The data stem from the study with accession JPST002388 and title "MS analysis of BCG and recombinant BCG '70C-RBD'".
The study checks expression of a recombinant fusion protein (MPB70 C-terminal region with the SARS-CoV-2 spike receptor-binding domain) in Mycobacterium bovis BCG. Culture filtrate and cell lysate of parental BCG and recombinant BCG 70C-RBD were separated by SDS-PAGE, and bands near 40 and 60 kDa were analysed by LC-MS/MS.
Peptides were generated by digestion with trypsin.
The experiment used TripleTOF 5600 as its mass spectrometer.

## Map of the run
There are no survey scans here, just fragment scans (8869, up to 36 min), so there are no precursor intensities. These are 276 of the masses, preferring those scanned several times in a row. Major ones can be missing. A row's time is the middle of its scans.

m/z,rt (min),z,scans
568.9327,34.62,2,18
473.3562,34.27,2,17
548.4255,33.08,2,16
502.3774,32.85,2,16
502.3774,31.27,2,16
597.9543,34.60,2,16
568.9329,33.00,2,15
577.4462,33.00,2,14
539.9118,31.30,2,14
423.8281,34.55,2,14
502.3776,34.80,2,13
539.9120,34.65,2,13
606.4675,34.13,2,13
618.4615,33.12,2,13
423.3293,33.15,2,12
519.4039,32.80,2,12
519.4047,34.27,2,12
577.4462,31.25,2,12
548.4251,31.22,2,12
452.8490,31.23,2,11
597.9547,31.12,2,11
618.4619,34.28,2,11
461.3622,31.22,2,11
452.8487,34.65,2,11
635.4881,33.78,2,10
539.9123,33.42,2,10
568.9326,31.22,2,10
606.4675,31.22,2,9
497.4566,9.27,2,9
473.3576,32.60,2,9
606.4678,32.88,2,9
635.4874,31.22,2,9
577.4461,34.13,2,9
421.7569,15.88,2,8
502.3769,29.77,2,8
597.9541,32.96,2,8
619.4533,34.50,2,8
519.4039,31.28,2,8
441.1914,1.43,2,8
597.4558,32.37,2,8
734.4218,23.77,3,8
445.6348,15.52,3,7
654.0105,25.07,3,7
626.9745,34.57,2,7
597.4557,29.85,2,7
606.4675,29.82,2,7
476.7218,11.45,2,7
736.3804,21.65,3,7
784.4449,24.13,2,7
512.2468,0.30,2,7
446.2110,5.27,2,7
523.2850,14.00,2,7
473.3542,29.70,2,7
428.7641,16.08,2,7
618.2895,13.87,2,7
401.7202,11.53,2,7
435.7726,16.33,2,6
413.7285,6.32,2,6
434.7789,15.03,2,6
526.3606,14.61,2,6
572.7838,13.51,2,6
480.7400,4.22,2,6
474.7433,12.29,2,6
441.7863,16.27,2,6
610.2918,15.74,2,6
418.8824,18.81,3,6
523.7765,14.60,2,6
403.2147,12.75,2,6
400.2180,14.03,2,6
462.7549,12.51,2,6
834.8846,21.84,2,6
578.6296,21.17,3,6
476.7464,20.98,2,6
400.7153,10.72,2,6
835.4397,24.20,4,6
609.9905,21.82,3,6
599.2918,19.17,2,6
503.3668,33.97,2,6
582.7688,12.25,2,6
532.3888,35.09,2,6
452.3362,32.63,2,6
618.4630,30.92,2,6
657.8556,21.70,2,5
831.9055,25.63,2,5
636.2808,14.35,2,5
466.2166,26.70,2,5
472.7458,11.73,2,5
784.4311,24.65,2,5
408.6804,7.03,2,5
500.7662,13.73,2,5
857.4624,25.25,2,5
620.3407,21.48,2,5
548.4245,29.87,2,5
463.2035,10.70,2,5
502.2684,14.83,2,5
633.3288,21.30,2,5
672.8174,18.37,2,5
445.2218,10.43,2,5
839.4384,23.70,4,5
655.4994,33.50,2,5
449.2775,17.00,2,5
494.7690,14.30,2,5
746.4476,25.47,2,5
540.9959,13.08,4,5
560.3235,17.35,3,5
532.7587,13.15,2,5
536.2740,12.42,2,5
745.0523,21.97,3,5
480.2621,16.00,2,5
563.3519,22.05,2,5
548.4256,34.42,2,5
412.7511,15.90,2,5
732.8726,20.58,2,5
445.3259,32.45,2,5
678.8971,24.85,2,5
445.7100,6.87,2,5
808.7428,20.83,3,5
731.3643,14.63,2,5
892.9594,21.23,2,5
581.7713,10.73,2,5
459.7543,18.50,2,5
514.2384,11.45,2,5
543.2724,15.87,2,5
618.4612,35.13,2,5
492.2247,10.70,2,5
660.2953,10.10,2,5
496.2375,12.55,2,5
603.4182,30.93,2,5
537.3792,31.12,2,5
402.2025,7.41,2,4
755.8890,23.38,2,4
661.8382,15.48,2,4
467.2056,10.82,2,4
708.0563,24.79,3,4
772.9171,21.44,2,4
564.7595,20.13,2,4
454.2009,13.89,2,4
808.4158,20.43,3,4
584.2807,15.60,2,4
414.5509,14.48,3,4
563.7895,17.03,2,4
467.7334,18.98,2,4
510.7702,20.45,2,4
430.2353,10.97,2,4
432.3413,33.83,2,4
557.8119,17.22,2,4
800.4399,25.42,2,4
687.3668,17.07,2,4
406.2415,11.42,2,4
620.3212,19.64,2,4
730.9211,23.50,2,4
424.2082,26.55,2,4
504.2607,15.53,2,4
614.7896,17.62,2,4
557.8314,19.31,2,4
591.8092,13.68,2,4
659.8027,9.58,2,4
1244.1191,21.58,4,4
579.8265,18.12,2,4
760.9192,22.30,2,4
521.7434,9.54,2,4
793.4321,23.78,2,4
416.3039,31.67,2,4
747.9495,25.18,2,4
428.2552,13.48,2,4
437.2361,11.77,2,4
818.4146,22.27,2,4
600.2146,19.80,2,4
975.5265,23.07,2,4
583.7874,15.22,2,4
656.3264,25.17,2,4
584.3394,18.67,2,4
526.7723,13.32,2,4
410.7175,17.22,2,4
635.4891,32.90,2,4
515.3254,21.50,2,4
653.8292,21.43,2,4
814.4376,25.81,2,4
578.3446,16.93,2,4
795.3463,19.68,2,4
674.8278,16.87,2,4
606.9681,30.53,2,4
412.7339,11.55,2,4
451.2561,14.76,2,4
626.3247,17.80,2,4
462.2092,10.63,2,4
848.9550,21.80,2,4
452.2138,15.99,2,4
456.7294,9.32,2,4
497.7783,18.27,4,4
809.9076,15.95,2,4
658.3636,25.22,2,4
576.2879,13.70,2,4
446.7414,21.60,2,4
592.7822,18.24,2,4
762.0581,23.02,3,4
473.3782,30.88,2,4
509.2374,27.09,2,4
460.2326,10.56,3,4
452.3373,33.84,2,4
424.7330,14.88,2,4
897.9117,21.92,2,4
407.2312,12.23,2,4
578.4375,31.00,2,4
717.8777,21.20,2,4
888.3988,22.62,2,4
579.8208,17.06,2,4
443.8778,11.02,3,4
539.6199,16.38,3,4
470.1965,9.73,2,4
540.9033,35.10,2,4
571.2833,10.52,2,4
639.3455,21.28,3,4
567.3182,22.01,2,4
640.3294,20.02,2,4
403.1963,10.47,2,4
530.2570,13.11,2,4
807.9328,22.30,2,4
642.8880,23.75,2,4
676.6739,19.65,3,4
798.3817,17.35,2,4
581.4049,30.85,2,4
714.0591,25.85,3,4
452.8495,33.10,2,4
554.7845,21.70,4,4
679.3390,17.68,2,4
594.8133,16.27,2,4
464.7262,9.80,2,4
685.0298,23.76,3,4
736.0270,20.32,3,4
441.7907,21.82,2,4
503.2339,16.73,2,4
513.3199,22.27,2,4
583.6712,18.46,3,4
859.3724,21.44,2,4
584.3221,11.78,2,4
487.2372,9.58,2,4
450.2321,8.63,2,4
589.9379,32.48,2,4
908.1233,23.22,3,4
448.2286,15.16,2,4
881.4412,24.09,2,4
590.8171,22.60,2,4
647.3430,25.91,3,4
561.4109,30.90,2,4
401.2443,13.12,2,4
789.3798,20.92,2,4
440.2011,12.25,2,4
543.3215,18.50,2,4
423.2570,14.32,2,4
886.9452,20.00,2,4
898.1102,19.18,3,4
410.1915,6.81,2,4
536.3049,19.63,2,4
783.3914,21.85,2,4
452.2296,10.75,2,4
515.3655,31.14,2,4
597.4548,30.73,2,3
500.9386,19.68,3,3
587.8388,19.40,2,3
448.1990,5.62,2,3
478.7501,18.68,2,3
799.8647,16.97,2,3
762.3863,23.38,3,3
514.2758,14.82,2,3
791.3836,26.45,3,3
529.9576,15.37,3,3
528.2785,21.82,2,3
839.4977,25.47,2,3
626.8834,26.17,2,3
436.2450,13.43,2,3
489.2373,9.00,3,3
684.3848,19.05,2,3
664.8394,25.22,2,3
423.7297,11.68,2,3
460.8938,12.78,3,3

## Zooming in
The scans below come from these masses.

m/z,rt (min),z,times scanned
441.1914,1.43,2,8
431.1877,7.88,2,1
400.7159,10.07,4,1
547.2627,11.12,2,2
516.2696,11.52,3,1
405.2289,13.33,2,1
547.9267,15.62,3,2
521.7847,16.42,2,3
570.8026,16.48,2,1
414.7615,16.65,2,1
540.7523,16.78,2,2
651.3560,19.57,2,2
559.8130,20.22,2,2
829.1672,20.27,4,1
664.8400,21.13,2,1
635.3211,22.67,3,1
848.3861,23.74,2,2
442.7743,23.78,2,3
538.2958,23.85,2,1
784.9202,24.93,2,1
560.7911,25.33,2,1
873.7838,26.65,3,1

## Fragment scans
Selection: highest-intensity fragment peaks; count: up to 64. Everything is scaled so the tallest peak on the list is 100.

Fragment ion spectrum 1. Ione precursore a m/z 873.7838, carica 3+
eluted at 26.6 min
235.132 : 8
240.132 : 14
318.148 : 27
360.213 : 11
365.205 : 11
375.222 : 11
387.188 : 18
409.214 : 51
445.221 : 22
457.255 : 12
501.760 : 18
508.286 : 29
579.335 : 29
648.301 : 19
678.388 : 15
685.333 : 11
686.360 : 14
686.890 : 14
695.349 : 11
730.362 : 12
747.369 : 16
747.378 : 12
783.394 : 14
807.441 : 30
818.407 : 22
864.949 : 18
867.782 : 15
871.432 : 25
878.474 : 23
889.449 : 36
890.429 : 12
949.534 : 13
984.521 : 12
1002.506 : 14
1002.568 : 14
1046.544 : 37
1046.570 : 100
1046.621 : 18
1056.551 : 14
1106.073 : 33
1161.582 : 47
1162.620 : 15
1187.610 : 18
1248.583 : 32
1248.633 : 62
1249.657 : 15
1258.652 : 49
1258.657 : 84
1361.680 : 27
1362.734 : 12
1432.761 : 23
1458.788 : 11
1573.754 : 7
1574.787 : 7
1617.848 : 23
Likeliest peptide: M(+15.99)GISAATVAALGQALSDPAAEVAVYAR - high, 99%
Peak identities: b_3 318.148, internal-ALSD 387.188, y_3 409.214, y_4 508.286, y_5 579.335, b_7 648.301, y_6 678.388, b_8 747.369, y_7 807.441, b_9 818.407, precursor-H2O^3 867.782, b_10-H2O 871.432, y_8 878.474, b_10 889.449, b_11-H2O 984.521, y_10 1046.570, y_11 1161.582, b_13 1187.610, y_12 1248.633, b_14 1258.652, y_13 1361.680, y_14 1432.761, b_16 1458.788, y_16 1617.848

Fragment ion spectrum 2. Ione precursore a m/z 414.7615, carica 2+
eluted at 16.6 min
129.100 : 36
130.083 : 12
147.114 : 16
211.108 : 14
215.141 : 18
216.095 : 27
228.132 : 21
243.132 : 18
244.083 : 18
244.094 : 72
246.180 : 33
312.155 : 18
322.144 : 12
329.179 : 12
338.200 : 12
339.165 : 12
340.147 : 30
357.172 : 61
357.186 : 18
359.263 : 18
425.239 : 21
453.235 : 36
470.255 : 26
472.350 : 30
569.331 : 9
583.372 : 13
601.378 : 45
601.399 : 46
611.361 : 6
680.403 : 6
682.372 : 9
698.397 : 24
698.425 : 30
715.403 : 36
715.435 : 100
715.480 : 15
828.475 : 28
Likeliest peptide: INELLVK - high, 99%
Peak identities: y_1-H2O 129.100, y_1 147.114, b_2-NH3 211.108, b_2 228.132, internal-EL 243.132, y_2 246.180, a_3 329.179, b_3-H2O 339.165, b_3-NH3 340.147, b_3 357.172, y_3 359.263, b_4-NH3 453.235, b_4 470.255, y_4 472.350, y_5-H2O 583.372, y_5 601.399, y_6-NH3 698.397, y_6 715.435

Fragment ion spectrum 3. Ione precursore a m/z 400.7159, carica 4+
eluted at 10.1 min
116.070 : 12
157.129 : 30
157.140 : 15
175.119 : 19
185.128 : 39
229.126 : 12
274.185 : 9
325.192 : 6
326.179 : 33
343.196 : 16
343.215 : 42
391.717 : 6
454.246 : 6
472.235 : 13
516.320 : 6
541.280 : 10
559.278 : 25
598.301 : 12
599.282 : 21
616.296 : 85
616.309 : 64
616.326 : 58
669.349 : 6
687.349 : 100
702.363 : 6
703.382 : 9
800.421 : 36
Likeliest peptide: no peptide assigned

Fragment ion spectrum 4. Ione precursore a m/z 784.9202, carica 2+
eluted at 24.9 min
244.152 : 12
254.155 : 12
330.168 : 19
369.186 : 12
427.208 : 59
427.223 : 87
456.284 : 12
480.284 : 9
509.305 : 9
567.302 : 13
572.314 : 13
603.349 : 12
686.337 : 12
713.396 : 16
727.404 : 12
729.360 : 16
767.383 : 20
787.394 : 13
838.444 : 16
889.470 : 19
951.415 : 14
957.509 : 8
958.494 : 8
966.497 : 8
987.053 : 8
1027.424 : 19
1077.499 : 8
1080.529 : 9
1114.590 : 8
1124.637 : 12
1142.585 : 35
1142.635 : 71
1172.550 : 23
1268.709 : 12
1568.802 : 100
Likeliest peptide: GTLALFGAASGPVPPVD - fairly high, 90%
Peak identities: b_3-H2O 254.155, y_3 330.168, y_4 427.223, b_5 456.284, b_6 603.349, b_8-H2O 713.396, y_8 767.383, y_9 838.444, b_10 889.470, y_11 966.497, b_13-H2O 1124.637, b_13 1142.635

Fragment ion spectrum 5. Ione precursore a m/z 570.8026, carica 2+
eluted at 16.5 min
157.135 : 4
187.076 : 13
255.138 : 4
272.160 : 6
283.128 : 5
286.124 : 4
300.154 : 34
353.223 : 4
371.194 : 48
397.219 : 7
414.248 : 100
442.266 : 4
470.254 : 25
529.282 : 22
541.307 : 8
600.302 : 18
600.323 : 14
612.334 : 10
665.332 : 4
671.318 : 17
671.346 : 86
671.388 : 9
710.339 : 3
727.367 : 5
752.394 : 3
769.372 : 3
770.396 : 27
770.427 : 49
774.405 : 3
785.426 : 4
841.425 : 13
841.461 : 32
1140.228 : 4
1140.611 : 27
Likeliest peptide: DALAVAADPAAR - high, 99%
Peak identities: a_3 272.160, b_3 300.154, b_4 371.194, y_4-NH3 397.219, y_4 414.248, a_5 442.266, b_5 470.254, y_5 529.282, b_6 541.307, y_6 600.302, b_7 612.334, y_7 671.346, b_8 727.367, y_8-H2O 752.394, y_8 770.427, y_9 841.461, precursor 1140.611

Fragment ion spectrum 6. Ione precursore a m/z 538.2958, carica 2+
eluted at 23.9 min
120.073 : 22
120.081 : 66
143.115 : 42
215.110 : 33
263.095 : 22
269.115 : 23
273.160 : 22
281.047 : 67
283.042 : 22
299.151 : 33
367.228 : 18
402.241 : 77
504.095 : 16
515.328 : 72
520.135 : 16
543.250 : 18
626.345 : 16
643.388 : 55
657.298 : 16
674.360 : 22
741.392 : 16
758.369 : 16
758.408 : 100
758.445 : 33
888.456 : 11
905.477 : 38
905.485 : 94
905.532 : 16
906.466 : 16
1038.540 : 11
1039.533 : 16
Likeliest peptide: GLFDQLGLGR - high, 99%
Peak identities: Imm-F 120.081, y_2-NH3 215.110, y_4 402.241, y_5 515.328, b_5-H2O 543.250, y_6 643.388, b_6 674.360, y_7-NH3 741.392, y_7 758.408, y_8-NH3 888.456, y_8 905.485

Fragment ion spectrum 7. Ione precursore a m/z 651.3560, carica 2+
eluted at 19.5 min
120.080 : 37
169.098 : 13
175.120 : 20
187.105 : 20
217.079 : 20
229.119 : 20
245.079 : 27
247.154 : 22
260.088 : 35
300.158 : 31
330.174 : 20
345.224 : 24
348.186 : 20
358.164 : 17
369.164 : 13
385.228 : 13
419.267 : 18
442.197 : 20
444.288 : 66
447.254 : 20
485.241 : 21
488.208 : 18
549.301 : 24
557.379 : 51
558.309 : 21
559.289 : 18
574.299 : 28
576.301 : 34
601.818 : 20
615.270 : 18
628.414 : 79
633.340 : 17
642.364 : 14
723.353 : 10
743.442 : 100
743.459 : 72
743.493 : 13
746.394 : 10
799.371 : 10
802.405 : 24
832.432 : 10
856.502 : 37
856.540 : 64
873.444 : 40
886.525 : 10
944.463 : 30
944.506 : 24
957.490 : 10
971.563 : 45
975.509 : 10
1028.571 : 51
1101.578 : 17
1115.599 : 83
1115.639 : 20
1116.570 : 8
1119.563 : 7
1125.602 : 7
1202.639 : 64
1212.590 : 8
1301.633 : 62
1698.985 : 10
Likeliest peptide: VSSGDLDAIVVAR - high, 99%
Peak identities: b_2-H2O 169.098, y_1 175.120, b_2 187.105, internal-DL 229.119, internal-SGD 260.088, internal-LDA 300.158, y_3 345.224, y_4 444.288, y_11-H2O^2 549.301, y_5 557.379, y_11^2 558.309, y_12^2 601.818, y_6 628.414, precursor-H2O^2 642.364, y_7 743.442, y_8 856.540, b_10 957.490, y_9 971.563, y_10 1028.571, y_11 1115.599, y_12 1202.639

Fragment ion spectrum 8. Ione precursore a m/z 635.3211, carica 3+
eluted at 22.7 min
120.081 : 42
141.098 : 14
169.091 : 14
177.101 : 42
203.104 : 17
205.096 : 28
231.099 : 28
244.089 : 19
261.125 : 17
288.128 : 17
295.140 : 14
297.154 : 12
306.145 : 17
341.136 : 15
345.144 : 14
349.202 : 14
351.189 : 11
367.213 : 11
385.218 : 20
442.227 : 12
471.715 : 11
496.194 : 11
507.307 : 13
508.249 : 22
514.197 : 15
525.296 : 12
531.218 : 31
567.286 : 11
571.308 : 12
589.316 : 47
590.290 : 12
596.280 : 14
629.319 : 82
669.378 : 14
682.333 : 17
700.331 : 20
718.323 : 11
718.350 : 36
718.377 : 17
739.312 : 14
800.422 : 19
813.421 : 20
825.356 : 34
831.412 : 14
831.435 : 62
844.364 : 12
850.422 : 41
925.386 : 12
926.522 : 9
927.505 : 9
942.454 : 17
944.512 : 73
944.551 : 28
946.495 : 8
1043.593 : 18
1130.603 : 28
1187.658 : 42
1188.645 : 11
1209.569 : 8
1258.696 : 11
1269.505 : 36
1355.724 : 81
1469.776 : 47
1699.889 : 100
Likeliest peptide: GFTENPAGSVLIEFGHTK - high, 99%
Peak identities: Imm-F 120.081, a_2 177.101, internal-TE-CO 203.104, b_2 205.096, internal-TE 231.099, b_3 306.145, y_3-H2O 367.213, y_3 385.218, b_5-H2O 531.218, y_5-H2O 571.308, y_5 589.316, precursor-H2O^3 629.319, y_6-H2O 700.331, y_6 718.350, y_7-H2O 813.421, y_7 831.435, y_16^2 850.422, y_8-H2O 926.522, y_8-NH3 927.505, y_8 944.512, y_9 1043.593, y_10 1130.603, y_11 1187.658, y_12 1258.696, y_13 1355.724, y_14 1469.776, y_16 1699.889

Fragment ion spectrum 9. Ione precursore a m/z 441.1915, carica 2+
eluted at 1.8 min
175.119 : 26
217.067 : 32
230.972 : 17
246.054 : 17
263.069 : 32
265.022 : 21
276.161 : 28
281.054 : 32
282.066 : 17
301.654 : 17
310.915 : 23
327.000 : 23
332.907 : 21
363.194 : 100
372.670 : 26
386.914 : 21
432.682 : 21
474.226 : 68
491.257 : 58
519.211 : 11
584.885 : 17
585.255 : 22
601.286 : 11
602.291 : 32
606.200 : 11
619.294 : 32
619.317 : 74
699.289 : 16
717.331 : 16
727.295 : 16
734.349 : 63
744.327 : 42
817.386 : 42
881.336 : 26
Likeliest peptide: M(+15.99)DQQSTR - high, 99%
Peak identities: y_1 175.119, b_2 263.069, y_5-NH3^2 301.654, y_3 363.194, precursor-NH3^2 432.682, y_4-NH3 474.226, y_4 491.257, y_5-NH3 602.291, y_5 619.317, y_6 734.349

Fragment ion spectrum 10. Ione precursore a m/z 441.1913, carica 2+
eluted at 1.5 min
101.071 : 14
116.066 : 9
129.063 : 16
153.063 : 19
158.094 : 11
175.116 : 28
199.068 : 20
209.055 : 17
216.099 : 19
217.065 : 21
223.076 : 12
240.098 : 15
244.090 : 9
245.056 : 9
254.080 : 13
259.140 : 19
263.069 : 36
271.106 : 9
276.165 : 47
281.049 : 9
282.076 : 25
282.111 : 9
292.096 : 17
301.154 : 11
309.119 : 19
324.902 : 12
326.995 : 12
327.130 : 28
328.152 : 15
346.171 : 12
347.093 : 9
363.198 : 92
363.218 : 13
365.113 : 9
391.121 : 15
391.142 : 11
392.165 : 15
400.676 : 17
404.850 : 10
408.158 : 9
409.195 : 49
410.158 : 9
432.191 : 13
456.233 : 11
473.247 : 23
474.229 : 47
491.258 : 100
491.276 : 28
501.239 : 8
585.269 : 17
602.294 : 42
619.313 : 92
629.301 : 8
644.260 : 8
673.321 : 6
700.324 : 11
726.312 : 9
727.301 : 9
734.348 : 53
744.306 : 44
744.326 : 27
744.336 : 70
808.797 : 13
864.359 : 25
The same precursor as scan 9 and at about the same time. Recurring here: that scan's b_2, y_1, y_3, y_4, y_5 and y_6.
Likeliest peptide: M(+15.99)DQQSTR - high, 99%
Peak identities: Imm-Q 101.071, y_1-NH3 158.094, y_1 175.116, b_2-CH4SO 199.068, internal-QS 216.099, internal-DQ 244.090, b_2-H2O 245.056, y_2-NH3 259.140, b_2 263.069, y_2 276.165, y_5-H2O^2 301.154, b_3-CH4SO 327.130, y_3-NH3 346.171, y_3 363.198, b_3 391.121, precursor-CH4SO^2 409.195, precursor-H2O^2 432.191, y_4-H2O 473.247, y_4-NH3 474.229, y_4 491.258, y_5-NH3 602.294, y_5 619.313, y_6 734.348

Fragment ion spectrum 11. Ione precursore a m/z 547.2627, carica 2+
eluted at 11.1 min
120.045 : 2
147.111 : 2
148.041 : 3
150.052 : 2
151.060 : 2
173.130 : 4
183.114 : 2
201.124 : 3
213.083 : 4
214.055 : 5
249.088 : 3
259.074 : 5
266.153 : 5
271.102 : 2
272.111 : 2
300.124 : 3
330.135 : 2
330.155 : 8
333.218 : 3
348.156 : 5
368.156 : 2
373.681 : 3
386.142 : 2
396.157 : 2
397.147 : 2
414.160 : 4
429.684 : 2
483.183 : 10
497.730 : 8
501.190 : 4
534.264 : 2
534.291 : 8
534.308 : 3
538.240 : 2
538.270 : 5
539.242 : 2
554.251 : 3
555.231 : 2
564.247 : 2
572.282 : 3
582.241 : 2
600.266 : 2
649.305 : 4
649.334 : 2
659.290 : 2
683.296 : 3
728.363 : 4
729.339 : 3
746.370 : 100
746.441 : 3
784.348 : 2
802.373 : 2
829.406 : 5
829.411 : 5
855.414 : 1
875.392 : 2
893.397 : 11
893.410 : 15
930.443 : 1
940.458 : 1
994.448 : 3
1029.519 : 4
Likeliest peptide: VTM(+15.99)PDSNSVK - high, 99%
Peak identities: y_1 147.111, a_2 173.130, b_2-H2O 183.114, b_2 201.124, internal-TM(+15.99) 249.088, y_3 333.218, b_3 348.156, y_7^2 373.681, internal-PDSN 414.160, y_9^2 497.730, internal-PDSNS 501.190, y_5 534.291, y_6 649.305, y_7-H2O 728.363, y_7-NH3 729.339, y_7 746.370, b_8-CH4SO 784.348, y_8-CH4SO 829.406, y_8-H2O 875.392, y_8 893.397, y_9-CH4SO 930.443, y_9 994.448

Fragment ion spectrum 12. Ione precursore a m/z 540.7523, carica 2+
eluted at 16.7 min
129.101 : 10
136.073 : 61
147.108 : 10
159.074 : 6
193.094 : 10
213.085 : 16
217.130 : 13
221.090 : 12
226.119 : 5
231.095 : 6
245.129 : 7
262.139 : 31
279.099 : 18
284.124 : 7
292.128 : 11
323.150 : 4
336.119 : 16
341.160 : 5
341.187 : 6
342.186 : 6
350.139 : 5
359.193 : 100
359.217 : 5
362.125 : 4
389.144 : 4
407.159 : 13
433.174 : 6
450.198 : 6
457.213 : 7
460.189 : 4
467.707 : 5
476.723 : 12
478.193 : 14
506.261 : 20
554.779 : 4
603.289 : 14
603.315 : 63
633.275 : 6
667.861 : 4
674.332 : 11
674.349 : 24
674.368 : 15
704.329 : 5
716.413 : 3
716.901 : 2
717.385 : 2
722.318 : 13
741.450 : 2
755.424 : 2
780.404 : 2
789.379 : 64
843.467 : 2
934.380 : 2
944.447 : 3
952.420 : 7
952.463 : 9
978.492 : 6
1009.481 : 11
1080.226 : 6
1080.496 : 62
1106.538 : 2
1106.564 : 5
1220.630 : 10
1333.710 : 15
Likeliest peptide: AGYDAPFPDK - high, 99%
Peak identities: y_1-H2O 129.101, Imm-Y 136.073, internal-PD 213.085, internal-GY 221.090, internal-PF 245.129, y_2 262.139, internal-YD 279.099, internal-DAP 284.124, b_3 292.128, internal-GYD 336.119, y_3-H2O 341.187, y_3 359.193, b_4-H2O 389.144, b_4 407.159, a_5 450.198, b_5-H2O 460.189, y_8^2 476.723, b_5 478.193, y_4 506.261, y_5 603.315, y_6 674.349, b_7 722.318, y_7 789.379, b_9 934.380, y_9 1009.481, precursor 1080.496

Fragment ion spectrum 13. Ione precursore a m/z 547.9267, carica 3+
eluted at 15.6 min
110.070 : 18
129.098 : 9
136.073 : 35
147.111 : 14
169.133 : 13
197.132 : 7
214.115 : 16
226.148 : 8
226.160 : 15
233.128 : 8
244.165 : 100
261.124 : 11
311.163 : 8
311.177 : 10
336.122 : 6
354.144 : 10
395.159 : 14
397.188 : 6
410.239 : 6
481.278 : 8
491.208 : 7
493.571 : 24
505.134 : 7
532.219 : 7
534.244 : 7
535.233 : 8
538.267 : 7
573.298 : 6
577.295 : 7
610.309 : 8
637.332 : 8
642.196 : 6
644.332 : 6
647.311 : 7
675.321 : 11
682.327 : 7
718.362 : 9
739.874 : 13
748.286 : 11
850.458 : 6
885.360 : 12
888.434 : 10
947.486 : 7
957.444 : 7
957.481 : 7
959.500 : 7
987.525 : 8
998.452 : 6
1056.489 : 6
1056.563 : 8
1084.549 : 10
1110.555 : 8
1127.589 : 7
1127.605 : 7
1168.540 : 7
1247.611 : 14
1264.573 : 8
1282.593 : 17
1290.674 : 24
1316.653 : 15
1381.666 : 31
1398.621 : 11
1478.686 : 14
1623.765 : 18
Likeliest peptide: YPVNVALHTDHC(+47.98)PK - fairly high, 90%
Peak identities: Imm-H 110.070, y_1 147.111, a_2 233.128, y_2 244.165, b_2 261.124, y_3 395.159, internal-PVNV 410.239, internal-PVNVA 481.278, y_8-NH3^2 491.208, y_13^3 493.571, internal-TDHC(+47.98) 505.134, y_4 532.219, y_9^2 535.233, b_5 573.298, b_6 644.332, y_12-H2O^2 682.327, y_6 748.286, y_7 885.360, y_8 998.452, b_10 1110.555, y_10 1168.540, b_11 1247.611, y_11-H2O 1264.573, y_11 1282.593, y_12 1381.666, b_12 1398.621, y_13 1478.686

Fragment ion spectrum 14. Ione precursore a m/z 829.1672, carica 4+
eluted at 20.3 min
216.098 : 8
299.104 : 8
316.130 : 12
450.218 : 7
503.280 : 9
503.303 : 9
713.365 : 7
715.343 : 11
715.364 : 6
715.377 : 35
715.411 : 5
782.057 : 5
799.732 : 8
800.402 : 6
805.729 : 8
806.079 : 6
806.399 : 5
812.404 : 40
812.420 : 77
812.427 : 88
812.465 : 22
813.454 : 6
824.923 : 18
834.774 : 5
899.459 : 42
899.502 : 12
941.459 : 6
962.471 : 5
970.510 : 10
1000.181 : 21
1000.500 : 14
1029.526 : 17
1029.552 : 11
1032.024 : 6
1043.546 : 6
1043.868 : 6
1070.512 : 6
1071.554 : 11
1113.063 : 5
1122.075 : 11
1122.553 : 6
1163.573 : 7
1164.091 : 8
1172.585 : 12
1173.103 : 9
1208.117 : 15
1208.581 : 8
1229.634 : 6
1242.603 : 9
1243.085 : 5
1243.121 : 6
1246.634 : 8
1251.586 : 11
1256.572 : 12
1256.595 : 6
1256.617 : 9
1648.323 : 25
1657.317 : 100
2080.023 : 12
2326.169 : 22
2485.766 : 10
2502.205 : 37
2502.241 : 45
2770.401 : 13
Likeliest peptide: WELDGRPLSSDPVSRPVTSYTASPPDNTIR - fairly high, 90%
Peak identities: internal-NT 216.098, b_2 316.130, y_4 503.303, y_6 715.377, b_21^3 782.057, b_22^3 805.729, y_7 812.427, precursor-NH3^4 824.923, y_8 899.459, y_27^3 962.471, y_9 970.510, y_28^3 1000.181, y_19^2 1029.526, b_19-NH3^2 1032.024, y_10 1071.554, b_20-H2O^2 1113.063, b_20^2 1122.075, b_21-H2O^2 1163.573, b_21-NH3^2 1164.091, b_21^2 1172.585, b_22^2 1208.117, b_23-H2O^2 1242.603, b_23-NH3^2 1243.121, b_11 1256.595, b_19 2080.023, b_21-H2O 2326.169, b_23 2502.241, y_26 2770.401

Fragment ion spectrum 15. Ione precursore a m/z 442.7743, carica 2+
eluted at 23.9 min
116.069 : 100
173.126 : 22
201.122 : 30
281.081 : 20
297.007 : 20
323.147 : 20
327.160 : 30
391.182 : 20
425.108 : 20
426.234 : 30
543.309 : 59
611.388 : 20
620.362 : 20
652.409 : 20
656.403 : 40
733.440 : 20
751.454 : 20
Likeliest peptide: TVGSVVLLP - high, 99%
Peak identities: y_1 116.069, a_2 173.126, b_2 201.122, b_4-H2O 327.160, b_5-H2O 426.234, b_6 543.309, b_7 656.403

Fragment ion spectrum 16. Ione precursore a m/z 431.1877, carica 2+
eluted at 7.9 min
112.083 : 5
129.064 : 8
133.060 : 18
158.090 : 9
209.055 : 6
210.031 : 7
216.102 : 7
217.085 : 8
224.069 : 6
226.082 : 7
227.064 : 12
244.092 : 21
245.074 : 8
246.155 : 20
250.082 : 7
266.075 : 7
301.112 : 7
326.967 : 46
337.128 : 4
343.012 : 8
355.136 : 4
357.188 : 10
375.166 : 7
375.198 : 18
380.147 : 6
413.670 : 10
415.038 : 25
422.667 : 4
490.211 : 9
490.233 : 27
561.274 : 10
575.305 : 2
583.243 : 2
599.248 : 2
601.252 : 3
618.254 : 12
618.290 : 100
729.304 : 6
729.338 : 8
Likeliest peptide: DQGADEAR - high, 99%
Peak identities: internal-GA 129.064, y_1-NH3 158.090, a_2 216.102, b_2-H2O 226.082, b_2-NH3 227.064, b_2 244.092, internal-DE 245.074, y_2 246.155, b_3 301.112, y_3-H2O 357.188, y_3 375.198, precursor-NH3^2 422.667, y_4 490.233, y_5 561.274, y_6-NH3 601.252, y_6 618.290, y_7-NH3 729.304

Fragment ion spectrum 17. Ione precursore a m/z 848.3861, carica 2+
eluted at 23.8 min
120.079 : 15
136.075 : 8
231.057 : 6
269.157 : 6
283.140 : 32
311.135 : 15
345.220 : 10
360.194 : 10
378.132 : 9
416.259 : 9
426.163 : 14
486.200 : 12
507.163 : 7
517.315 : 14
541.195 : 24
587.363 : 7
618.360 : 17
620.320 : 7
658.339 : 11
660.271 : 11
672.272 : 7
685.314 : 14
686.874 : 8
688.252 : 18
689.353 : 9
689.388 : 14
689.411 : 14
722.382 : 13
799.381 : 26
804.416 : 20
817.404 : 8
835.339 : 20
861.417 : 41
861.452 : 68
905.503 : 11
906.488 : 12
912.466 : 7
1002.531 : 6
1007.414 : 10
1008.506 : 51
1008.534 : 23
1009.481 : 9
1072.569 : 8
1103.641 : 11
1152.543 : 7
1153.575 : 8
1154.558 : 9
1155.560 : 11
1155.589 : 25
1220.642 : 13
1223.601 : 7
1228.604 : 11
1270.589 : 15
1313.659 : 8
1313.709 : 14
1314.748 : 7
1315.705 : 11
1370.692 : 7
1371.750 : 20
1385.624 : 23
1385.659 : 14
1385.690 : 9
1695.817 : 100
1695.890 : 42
Likeliest peptide: FYDDFFGDATTAGIR - high, 99%
Peak identities: Imm-F 120.079, Imm-Y 136.075, a_2 283.140, b_2 311.135, y_3 345.220, y_4 416.259, b_3 426.163, y_5 517.315, b_4 541.195, y_6 618.360, b_5 688.252, y_7 689.388, y_8 804.416, b_6 835.339, y_9 861.452, y_10 1008.506, y_11 1155.589, y_12 1270.589, y_13 1385.624

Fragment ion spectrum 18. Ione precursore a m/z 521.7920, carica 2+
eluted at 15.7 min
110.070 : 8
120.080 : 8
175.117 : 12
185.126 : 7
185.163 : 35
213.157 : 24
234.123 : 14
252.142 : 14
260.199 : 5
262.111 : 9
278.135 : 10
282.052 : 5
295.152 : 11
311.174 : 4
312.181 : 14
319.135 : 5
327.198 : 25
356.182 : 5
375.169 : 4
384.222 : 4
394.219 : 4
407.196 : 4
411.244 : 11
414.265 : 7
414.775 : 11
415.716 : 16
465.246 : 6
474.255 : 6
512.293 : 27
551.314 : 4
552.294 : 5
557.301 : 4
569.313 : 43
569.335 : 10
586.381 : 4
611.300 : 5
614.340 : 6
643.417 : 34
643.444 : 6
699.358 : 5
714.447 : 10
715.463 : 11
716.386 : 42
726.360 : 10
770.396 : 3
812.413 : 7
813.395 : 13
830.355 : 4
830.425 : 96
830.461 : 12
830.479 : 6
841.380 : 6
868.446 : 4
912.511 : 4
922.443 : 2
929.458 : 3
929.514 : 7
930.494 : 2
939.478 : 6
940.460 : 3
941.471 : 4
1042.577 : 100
Likeliest peptide: LVNFGTVHR - high, 99%
Peak identities: Imm-H 110.070, Imm-F 120.080, y_1 175.117, a_2 185.163, b_2 213.157, y_2-NH3 295.152, y_2 312.181, b_3 327.198, y_3-NH3 394.219, y_3 411.244, y_7^2 415.716, y_8^2 465.246, y_4 512.293, y_5-H2O 551.314, y_5-NH3 552.294, y_5 569.313, b_6-H2O 614.340, y_6-NH3 699.358, y_6 716.386, y_7-H2O 812.413, y_7-NH3 813.395, y_7 830.425, precursor 1042.577

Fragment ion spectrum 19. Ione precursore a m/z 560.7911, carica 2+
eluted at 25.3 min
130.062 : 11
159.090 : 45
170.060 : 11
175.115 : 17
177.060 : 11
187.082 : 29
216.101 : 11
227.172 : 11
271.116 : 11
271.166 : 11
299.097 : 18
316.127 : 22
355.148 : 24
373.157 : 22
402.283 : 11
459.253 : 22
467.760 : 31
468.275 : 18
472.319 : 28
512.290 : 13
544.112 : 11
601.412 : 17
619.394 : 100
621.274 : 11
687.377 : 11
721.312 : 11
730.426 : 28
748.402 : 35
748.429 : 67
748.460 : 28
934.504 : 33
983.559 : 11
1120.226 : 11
Likeliest peptide: DAWEFALLR - high, 99%
Peak identities: Imm-W 159.090, y_1 175.115, internal-LL 227.172, internal-WE 316.127, b_3 373.157, y_7-NH3^2 459.253, y_7^2 467.760, y_4 472.319, y_5 619.394, y_6-H2O 730.426, y_6 748.429, y_7 934.504

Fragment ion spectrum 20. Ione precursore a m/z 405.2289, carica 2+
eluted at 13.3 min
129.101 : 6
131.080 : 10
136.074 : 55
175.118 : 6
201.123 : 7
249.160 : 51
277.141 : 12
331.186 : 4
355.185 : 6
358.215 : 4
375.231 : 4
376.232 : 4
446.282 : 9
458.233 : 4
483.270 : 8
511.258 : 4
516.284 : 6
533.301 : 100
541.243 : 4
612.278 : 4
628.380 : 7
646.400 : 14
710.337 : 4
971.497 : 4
Likeliest peptide: YITGISR - fairly high, 95%
Peak identities: Imm-Y 136.074, y_1 175.118, internal-IS 201.123, a_2 249.160, y_3-NH3 358.215, y_3 375.231, y_5-NH3 516.284, y_5 533.301, y_6-H2O 628.380, y_6 646.400

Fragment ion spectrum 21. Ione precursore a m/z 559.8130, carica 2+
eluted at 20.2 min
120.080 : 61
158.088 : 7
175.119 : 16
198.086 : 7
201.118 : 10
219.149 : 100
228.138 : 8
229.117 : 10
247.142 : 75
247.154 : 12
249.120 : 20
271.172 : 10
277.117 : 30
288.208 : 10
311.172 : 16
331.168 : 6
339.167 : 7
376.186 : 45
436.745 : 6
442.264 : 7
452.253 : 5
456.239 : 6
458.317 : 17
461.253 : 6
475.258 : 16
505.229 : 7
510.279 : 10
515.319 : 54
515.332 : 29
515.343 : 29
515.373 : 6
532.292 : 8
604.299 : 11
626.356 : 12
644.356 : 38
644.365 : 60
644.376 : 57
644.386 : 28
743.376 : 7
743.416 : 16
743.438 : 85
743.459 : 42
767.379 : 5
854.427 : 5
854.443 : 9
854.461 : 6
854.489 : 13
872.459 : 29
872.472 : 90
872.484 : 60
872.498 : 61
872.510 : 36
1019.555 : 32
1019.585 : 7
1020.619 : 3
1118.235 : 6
Likeliest peptide: VFEVEGGIIR - high, 99%
Peak identities: Imm-F 120.080, y_1 175.119, a_2 219.149, internal-EV 229.117, b_2 247.142, y_2-NH3 271.172, internal-FE 277.117, y_2 288.208, b_3 376.186, y_8^2 436.745, y_4 458.317, b_4 475.258, internal-FEVE 505.229, y_9^2 510.279, y_5 515.332, b_5 604.299, y_6-H2O 626.356, y_6 644.376, y_7 743.438, y_8-H2O 854.461, y_8 872.484, y_9 1019.555

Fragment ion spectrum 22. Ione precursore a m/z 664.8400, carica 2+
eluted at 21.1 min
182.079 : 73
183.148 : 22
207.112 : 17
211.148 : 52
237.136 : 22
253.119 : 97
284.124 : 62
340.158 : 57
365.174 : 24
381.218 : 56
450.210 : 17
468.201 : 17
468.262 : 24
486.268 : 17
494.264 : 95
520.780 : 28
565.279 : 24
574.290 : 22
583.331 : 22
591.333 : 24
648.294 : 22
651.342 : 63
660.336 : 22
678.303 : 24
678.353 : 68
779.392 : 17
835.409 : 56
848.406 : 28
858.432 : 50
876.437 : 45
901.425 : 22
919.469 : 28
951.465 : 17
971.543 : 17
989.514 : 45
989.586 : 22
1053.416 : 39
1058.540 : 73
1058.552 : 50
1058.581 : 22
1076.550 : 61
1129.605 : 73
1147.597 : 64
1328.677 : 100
Likeliest peptide: PLPADPSPTLSAY - high, 99%
Peak identities: y_1 182.079, a_2 183.148, b_2 211.148, y_2 253.119, internal-PAD 284.124, b_5 494.264, y_6 651.342, b_7-H2O 660.336, b_7 678.353, y_8 835.409, b_9-H2O 858.432, b_9 876.437, b_10 989.514, b_11-H2O 1058.552, b_11 1076.550, b_12-H2O 1129.605, b_12 1147.597, precursor 1328.677

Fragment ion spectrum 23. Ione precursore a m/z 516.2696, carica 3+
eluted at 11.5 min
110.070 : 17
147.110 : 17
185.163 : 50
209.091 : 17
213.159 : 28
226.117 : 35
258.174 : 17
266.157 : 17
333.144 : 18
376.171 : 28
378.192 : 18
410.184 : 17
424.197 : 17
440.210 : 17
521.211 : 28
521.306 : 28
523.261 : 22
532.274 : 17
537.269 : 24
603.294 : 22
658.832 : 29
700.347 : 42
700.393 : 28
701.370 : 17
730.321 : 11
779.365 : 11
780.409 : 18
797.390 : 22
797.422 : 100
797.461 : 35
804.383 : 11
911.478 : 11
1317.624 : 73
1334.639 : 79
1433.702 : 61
Likeliest peptide: IVQSAHNPPAGVDNK - fairly high, 90%
Peak identities: Imm-H 110.070, y_1 147.110, a_2 185.163, b_2 213.159, internal-PAG 226.117, internal-PAGVD 440.210, y_5 532.274, y_13-H2O^2 658.832, y_8 797.422, y_13-NH3 1317.624, y_13 1334.639, y_14 1433.702

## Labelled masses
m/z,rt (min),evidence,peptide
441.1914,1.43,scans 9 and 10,M(+15.99)DQQSTR
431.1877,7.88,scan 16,DQGADEAR
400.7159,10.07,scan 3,not assigned
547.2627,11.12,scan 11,VTM(+15.99)PDSNSVK
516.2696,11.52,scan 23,IVQSAHNPPAGVDNK
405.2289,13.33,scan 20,YITGISR
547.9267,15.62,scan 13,YPVNVALHTDHC(+47.98)PK
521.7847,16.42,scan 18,LVNFGTVHR
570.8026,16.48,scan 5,DALAVAADPAAR
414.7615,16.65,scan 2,INELLVK
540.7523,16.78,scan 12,AGYDAPFPDK
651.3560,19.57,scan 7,VSSGDLDAIVVAR
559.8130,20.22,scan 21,VFEVEGGIIR
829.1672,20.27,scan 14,WELDGRPLSSDPVSRPVTSYTASPPDNTIR
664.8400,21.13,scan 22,PLPADPSPTLSAY
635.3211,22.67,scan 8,GFTENPAGSVLIEFGHTK
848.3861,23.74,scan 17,FYDDFFGDATTAGIR
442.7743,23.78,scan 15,TVGSVVLLP
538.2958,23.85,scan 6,GLFDQLGLGR
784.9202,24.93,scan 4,GTLALFGAASGPVPPVD
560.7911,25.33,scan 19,DAWEFALLR
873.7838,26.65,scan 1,M(+15.99)GISAATVAALGQALSDPAAEVAVYAR